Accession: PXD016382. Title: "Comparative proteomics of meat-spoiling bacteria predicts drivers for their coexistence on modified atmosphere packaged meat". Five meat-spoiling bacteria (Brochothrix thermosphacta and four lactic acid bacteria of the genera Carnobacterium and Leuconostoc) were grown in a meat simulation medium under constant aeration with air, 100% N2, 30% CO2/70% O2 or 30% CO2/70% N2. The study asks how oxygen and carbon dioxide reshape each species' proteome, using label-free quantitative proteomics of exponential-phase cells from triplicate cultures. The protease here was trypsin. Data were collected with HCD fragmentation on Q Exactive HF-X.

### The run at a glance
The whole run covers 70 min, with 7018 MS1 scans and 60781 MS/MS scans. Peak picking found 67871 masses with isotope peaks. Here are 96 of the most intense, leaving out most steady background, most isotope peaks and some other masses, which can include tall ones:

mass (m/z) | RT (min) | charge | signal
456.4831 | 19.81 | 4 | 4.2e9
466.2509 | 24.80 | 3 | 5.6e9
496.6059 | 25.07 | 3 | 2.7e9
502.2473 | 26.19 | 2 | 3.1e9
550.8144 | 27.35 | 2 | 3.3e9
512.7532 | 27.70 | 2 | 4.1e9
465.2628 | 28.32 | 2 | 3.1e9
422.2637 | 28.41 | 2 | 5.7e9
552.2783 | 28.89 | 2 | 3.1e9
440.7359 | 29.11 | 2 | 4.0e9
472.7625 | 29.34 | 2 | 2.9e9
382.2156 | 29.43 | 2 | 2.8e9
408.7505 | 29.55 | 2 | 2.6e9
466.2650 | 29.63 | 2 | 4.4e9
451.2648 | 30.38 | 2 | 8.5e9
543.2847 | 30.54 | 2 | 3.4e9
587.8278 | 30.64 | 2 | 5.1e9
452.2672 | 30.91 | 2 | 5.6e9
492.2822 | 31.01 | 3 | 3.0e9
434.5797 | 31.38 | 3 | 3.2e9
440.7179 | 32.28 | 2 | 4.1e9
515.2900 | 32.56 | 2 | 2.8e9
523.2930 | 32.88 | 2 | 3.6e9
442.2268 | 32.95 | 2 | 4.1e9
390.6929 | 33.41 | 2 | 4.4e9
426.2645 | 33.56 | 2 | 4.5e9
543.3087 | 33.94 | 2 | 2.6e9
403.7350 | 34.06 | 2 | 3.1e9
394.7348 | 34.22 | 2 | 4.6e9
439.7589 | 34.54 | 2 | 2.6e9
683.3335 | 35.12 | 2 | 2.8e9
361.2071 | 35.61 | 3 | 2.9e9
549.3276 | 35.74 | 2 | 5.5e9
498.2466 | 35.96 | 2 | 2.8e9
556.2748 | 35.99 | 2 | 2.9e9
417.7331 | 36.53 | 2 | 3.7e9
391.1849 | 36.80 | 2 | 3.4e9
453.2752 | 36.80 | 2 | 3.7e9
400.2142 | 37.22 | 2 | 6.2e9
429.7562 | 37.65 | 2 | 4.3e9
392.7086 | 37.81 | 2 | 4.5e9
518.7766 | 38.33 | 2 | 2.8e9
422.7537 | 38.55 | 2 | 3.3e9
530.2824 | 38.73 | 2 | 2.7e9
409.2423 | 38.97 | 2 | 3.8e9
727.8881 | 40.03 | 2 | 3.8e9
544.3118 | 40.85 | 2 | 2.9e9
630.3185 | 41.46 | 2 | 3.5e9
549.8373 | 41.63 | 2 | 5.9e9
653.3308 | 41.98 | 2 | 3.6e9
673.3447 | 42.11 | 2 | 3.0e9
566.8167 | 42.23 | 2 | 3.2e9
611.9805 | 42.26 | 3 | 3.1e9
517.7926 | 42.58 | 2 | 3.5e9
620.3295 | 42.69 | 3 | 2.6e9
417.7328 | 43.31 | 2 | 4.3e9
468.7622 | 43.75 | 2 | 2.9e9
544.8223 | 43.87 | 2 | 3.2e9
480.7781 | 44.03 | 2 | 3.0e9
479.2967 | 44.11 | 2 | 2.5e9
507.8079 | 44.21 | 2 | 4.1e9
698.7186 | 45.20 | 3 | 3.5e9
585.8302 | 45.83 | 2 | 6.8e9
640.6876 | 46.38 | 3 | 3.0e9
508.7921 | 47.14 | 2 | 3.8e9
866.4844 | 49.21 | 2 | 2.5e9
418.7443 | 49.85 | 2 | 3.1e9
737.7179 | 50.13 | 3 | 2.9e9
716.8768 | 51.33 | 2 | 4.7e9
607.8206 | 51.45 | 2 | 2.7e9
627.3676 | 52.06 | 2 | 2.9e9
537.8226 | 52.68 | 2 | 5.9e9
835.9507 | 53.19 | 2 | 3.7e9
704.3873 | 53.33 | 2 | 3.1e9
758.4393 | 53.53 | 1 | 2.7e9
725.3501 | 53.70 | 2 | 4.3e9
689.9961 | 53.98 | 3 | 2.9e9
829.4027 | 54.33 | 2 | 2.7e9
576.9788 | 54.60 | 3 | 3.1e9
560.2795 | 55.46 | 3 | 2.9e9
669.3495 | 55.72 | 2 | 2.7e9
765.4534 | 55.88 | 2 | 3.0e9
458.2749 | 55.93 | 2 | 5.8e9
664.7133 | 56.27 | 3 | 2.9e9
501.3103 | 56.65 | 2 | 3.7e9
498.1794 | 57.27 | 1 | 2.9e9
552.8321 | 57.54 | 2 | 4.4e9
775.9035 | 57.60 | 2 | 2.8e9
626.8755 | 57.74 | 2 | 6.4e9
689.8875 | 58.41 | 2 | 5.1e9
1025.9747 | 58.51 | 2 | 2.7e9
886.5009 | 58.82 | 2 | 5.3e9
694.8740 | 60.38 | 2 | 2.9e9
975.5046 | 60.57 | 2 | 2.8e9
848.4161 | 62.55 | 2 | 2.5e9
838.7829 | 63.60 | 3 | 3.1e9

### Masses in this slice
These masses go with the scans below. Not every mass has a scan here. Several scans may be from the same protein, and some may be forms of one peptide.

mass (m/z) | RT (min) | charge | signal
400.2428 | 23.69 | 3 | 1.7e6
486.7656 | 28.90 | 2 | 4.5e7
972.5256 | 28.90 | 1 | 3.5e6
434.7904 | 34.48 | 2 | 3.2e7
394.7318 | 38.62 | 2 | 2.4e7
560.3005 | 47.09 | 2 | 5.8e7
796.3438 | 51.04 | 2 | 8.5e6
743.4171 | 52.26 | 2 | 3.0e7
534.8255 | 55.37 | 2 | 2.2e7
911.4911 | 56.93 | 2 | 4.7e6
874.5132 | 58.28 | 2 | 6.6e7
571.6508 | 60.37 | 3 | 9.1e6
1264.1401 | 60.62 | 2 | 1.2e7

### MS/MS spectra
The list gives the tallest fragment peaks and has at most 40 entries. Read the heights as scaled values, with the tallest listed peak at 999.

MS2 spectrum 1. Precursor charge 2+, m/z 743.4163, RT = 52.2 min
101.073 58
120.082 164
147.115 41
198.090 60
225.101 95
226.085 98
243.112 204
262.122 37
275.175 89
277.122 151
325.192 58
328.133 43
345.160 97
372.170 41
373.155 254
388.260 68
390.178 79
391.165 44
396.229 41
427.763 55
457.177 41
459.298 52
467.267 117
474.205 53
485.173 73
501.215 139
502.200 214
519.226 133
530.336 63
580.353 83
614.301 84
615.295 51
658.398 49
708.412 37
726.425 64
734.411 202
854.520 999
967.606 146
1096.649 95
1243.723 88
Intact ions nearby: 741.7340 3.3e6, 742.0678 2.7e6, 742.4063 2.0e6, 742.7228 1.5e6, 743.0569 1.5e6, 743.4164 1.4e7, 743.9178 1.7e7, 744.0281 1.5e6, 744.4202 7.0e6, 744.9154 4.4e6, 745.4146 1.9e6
Candidate: QNFEIPVQAAIGAK (firm, 99%)
Source protein: Elongation factor 4 (lepA, A0ABS7V554)
Fragment ions: 147.115 y1, 275.175 y3, 388.260 y4, 459.298 y5, 530.336 y6, 658.398 y7, 854.520 y9, 427.763 y9 2+, 967.606 y10, 1096.649 y11, 1243.723 y12, 243.112 b2, 390.178 b3, 519.226 b4, 225.101 b2-H2O, 226.085 b2-NH3, 372.170 b3-H2O, 373.155 b3-NH3, 501.215 b4-H2O, 502.200 b4-NH3, 614.301 b5-H2O, 101.073 a1, 734.411 precursor-H2O 2+, 262.122 NF internal, 277.122 FE internal, 325.192 PVQ internal, 391.165 NFE internal, 396.229 PVQA internal, 467.267 PVQAA internal, 580.353 PVQAAI internal, 120.082 imm. F

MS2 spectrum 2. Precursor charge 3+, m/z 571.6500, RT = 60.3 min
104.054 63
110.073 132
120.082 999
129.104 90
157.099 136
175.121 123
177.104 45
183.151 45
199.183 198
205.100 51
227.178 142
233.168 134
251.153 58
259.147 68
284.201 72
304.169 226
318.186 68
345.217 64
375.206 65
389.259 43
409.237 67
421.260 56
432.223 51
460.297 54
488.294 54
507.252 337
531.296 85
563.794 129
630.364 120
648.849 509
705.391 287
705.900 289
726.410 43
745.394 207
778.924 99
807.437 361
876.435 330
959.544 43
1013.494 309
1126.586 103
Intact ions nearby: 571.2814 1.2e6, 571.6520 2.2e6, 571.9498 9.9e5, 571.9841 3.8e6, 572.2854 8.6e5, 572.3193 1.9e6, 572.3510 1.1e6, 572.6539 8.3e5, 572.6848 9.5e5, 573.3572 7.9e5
Candidate: VGFLGLLHMDVVQER (firm, 99%)
Source protein: Elongation factor 4 (lepA, A0ABS7V554)
Fragment ions: 175.121 y1, 432.223 y3, 531.296 y4, 630.364 y5, 745.394 y6, 876.435 y7, 1013.494 y8, 507.252 y8 2+, 1126.586 y9, 563.794 y9 2+, 648.849 y11 2+, 778.924 y13 2+, 807.437 y14 2+, 157.099 b2, 304.169 b3, 705.391 b13 2+, 129.104 a2, 177.104 GF-CO internal, 199.183 LL-CO internal, 205.100 GF internal, 227.178 LL internal, 251.153 LH internal, 284.201 LGL internal, 318.186 GFL internal, 375.206 GFLG internal, 421.260 GLLH internal, 104.054 imm. M, 110.073 imm. H, 120.082 imm. F

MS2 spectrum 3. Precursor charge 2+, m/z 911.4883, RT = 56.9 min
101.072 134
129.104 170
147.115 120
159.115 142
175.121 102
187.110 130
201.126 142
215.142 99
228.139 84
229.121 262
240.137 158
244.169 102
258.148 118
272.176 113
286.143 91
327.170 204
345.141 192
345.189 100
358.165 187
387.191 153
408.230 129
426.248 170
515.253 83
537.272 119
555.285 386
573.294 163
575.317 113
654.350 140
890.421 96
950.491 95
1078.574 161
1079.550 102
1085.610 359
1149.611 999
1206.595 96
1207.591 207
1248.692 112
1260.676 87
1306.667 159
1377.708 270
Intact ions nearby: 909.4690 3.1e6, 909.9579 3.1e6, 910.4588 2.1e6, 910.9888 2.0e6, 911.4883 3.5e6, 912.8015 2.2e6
Candidate: SVGTVEVPQEAFM[+15.9949]AVLK isolated at M+1 (good, 90%)
Source protein: Elongation factor 4 (lepA, A0ABS7V554)
Fragment ions: 147.115 y1, 1149.611 y10, 187.110 b2, 573.294 b6, 129.104 y1-H2O, 1085.610 y10-CH4SO, 327.170 b4-H2O, 555.285 b6-H2O, 654.350 b7-H2O, 1079.550 b11-H2O, 159.115 a2, 240.137 VGT-H2O internal, 258.148 VGT internal, 387.191 GTVE internal, 101.072 imm. Q

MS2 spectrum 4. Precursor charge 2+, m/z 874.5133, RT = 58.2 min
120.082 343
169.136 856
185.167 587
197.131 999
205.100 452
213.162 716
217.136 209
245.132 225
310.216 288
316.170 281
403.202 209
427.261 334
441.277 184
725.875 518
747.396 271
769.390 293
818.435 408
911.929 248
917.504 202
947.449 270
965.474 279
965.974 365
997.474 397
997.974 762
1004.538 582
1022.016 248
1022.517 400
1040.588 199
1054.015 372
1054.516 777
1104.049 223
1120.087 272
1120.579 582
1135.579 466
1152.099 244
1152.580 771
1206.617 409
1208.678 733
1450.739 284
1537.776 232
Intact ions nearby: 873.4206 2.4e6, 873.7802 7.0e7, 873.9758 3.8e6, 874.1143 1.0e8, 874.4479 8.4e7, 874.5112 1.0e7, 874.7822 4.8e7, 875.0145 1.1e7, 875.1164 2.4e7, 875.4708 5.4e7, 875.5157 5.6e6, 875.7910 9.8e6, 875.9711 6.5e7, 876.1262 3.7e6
Candidate: IVVDLPAPTGDLTAPLR (good, 90%)
Source protein: Elongation factor 4 (lepA, A0ABS7V554)
Fragment ions: 1040.588 y10, 1208.678 y12, 213.162 b2, 427.261 b4, 185.167 a2

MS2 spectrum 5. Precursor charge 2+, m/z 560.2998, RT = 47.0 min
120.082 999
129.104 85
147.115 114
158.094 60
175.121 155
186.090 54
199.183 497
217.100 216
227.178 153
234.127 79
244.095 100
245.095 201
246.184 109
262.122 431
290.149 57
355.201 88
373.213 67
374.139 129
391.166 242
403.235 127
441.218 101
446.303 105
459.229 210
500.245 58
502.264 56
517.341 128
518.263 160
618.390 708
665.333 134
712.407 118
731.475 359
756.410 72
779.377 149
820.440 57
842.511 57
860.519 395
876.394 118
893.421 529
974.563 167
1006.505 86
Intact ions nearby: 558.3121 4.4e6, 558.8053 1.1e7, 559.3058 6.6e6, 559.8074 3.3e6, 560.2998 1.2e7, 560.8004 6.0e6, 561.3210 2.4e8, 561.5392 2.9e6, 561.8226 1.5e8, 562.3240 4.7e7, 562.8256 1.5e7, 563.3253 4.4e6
Candidate: LLNNFDIDR (firm, 99%)
Source protein: Replication protein (KIJ07_04625, A0ABS7V2V2)
Fragment ions: 175.121 y1, 290.149 y2, 403.235 y3, 518.263 y4, 665.333 y5, 779.377 y6, 893.421 y7, 1006.505 y8, 227.178 b2, 158.094 y1-NH3, 876.394 y7-NH3, 199.183 a2, 234.127 NF-CO internal, 262.122 NF internal, 120.082 imm. F

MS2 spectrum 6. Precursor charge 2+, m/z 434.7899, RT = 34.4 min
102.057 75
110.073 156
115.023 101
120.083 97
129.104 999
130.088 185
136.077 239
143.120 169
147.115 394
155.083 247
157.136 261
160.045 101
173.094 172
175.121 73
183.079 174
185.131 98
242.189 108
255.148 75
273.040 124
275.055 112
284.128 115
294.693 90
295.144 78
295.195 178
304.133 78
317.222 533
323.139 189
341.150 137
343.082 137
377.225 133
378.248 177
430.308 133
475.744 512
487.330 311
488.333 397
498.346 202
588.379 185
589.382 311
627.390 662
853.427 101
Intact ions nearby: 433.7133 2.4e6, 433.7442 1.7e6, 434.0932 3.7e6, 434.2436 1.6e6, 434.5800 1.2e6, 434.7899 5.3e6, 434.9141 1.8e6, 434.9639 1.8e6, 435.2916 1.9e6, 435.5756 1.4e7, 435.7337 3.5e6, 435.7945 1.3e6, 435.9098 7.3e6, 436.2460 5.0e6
Candidate: LKEIIPR (firm, 98%)
Source protein: Elongation factor 4 (lepA, A0ABS7V554)
Fragment ions: 175.121 y1, 498.346 y4, 627.390 y5, 378.248 y6 2+, 242.189 b2, 255.148 y2-NH3, 102.057 imm. E

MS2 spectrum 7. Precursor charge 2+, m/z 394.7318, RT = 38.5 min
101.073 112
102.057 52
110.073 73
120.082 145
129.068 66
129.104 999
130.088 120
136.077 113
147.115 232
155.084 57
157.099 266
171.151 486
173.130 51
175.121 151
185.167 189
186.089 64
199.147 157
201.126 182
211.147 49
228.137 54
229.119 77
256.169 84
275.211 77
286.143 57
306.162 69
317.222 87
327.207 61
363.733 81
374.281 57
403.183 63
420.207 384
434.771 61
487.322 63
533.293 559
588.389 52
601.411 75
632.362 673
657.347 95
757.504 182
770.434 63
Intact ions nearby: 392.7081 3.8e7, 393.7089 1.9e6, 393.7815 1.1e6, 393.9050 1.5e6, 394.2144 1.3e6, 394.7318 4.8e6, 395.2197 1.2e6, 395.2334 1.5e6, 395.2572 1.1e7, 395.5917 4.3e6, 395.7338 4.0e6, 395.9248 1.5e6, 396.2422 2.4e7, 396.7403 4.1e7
Candidate: GVVINMR (firm, 99%)
Source protein: Elongation factor 4 (lepA, A0ABS7V554)
Fragment ions: 175.121 y1, 306.162 y2, 420.207 y3, 533.293 y4, 632.362 y5, 157.099 b2, 256.169 b3, 403.183 y3-NH3, 129.104 a2, 171.151 VV-CO internal, 199.147 VV internal, 228.137 IN internal, 327.207 VIN internal

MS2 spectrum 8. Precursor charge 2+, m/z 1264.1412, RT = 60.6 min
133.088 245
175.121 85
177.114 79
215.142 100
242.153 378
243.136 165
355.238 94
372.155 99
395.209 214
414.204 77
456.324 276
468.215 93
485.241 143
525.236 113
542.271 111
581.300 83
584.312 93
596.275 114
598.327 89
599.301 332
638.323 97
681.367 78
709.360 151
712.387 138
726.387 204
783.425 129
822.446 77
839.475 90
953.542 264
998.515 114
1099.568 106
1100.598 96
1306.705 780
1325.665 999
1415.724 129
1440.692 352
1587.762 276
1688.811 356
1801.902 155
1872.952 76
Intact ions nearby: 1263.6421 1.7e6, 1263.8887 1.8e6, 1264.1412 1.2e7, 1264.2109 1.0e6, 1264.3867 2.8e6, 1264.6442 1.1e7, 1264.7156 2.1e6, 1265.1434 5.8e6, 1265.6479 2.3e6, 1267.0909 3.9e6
Candidate: LQLNDAALTFDPETSQALGFGYR (firm, 99%)
Source protein: Elongation factor 4 (lepA, A0ABS7V554)
Fragment ions: 175.121 y1, 395.209 y3, 599.301 y5, 712.387 y6, 783.425 y7, 998.515 y9, 1099.568 y10, 1325.665 y12, 1440.692 y13, 1587.762 y14, 1688.811 y15, 1801.902 y16, 1872.952 y17, 242.153 b2, 355.238 b3, 584.312 b5, 726.387 b7, 839.475 b8, 638.323 b6-NH3, 709.360 b7-NH3, 822.446 b8-NH3, 215.142 LT internal, 372.155 NDAA internal, 414.204 LNDA internal

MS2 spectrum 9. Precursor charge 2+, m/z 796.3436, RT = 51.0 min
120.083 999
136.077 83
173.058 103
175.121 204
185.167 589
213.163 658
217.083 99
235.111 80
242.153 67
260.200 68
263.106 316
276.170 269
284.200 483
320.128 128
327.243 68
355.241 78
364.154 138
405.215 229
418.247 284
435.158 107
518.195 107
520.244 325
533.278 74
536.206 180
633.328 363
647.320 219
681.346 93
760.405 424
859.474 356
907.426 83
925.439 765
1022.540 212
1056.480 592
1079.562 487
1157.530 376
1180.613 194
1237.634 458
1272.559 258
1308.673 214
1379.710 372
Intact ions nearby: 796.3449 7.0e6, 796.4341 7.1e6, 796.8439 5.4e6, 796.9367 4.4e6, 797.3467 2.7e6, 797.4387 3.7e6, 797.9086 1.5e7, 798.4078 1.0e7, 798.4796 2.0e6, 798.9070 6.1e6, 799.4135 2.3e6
Candidate: GDFDTMEYLDETR (firm, 99%)
Source protein: Elongation factor 4 (lepA, A0ABS7V554)
Fragment ions: 175.121 y1, 276.170 y2, 405.215 y3, 520.244 y4, 633.328 y5, 925.439 y7, 1056.480 y8, 1157.530 y9, 1272.559 y10, 173.058 b2, 320.128 b3, 435.158 b4, 536.206 b5, 907.426 y7-H2O, 518.195 b5-H2O, 217.083 DT internal, 235.111 DF-CO internal, 263.106 DF internal, 364.154 FDT internal, 120.083 imm. F, 136.077 imm. Y
Further peaks fit a co-eluting peptide: IVAAGTGYVLNDGSVR [z=2] - 213.163 b2, 284.200 b3, 355.241 b4, 418.247 y4, 533.278 y5, 647.320 y6, 760.405 y7, 859.474 y8, 1022.540 y9, 1079.562 y10, 1180.613 y11, 1237.634 y12, 1308.673 y13, 1379.710 y14

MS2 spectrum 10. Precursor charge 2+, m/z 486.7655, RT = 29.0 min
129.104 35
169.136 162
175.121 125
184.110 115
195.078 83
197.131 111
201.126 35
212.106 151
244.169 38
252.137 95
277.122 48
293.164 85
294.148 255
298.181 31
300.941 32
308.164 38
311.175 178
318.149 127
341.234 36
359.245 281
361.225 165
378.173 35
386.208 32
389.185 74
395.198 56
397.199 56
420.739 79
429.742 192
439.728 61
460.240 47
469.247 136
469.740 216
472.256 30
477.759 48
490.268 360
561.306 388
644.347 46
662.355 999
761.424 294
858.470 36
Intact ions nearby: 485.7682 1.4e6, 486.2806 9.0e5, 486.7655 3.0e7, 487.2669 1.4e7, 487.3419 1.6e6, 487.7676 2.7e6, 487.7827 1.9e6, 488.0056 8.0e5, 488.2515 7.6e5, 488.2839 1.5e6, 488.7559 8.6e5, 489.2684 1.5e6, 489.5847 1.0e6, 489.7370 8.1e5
Candidate: NPVTAESVR (firm, 99%)
Source protein: Replication protein (KIJ07_04625, A0ABS7V2V2)
Fragment ions: 175.121 y1, 361.225 y3, 490.268 y4, 561.306 y5, 662.355 y6, 761.424 y7, 429.742 y8 2+, 212.106 b2, 311.175 b3, 472.256 y4-H2O, 644.347 y6-H2O, 420.739 y8-H2O 2+, 195.078 b2-NH3, 293.164 b3-H2O, 294.148 b3-NH3, 395.198 b4-NH3, 184.110 a2, 477.759 precursor-H2O 2+, 169.136 PV-CO internal, 197.131 PV internal, 201.126 VT internal, 298.181 PVT internal

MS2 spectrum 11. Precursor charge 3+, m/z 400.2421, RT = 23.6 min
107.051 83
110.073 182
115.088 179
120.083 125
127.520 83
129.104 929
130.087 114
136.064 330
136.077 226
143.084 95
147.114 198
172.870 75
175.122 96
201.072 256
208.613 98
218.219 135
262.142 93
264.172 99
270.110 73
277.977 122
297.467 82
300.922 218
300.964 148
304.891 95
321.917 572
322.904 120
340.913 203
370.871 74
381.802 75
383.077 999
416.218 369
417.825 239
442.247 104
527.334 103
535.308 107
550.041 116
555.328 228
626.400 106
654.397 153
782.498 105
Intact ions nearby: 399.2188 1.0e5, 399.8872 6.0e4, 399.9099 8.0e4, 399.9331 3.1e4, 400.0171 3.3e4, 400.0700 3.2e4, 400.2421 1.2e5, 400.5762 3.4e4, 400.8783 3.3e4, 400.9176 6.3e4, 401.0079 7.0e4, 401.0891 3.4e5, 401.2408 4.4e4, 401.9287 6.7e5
Candidate: VREGIVKPGDK isolated at M+1 (firm, 99%)
Source protein: Elongation factor 4 (lepA, A0ABS7V554)
Fragment ions: 147.114 y1, 262.142 y2, 416.218 y4, 208.613 y4 2+, 442.247 b4, 555.328 b5, 654.397 b6, 782.498 b7, 129.104 y1-H2O, 130.087 y1-NH3, 527.334 a5, 626.400 a6

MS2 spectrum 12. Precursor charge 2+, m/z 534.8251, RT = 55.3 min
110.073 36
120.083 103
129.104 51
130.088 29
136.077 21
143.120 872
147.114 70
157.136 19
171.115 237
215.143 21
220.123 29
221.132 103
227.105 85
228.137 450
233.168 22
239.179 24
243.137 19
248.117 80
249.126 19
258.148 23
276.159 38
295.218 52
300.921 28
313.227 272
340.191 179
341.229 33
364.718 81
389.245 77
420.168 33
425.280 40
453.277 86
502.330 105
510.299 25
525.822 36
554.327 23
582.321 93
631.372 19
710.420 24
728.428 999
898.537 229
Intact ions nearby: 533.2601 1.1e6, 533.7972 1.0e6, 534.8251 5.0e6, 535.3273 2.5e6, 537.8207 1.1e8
Candidate: GIGIPELLEK (firm, 99%)
Source protein: Elongation factor 4 (lepA, A0ABS7V554)
Fragment ions: 147.114 y1, 276.159 y2, 389.245 y3, 502.330 y4, 631.372 y5, 728.428 y6, 364.718 y6 2+, 898.537 y8, 171.115 b2, 228.137 b3, 129.104 y1-H2O, 130.088 y1-NH3, 258.148 y2-H2O, 710.420 y6-H2O, 143.120 a2, 525.822 precursor-H2O 2+, 215.143 EL-CO internal, 227.105 PE internal, 243.137 EL internal, 340.191 IPE internal, 453.277 IPEL internal, 582.321 PELLE internal

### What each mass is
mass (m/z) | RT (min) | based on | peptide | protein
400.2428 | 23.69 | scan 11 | VREGIVKPGDK isolated at M+1 | lepA
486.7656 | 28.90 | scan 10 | NPVTAESVR | Replication protein (A0ABS7V2V2)
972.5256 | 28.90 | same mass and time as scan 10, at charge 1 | NPVTAESVR | Replication protein (A0ABS7V2V2)
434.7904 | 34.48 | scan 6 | LKEIIPR | lepA
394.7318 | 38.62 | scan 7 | GVVINMR | lepA
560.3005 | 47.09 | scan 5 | LLNNFDIDR | Replication protein (A0ABS7V2V2)
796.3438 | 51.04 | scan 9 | GDFDTMEYLDETR | lepA
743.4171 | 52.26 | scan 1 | QNFEIPVQAAIGAK | lepA
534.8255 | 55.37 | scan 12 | GIGIPELLEK | lepA
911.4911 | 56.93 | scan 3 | SVGTVEVPQEAFM[+15.9949]AVLK isolated at M+1 | lepA
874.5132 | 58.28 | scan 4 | IVVDLPAPTGDLTAPLR | lepA
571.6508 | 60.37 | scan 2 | VGFLGLLHMDVVQER | lepA
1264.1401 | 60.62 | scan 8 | LQLNDAALTFDPETSQALGFGYR | lepA

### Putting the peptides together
- Scans 1, 2, 3, 4, 6, 7, 8, 9, 11 and 12: 10 peptides of Elongation factor 4 (lepA, A0ABS7V554). These scans cover residues 175-201, 214-231, 326-363, 436-448, 525-545 and 587-603 of its 614 residues.
- Scans 5 and 10: 2 peptides of Replication protein (KIJ07_04625, A0ABS7V2V2). These scans cover residues 64-72 and 123-131 of its 155 residues.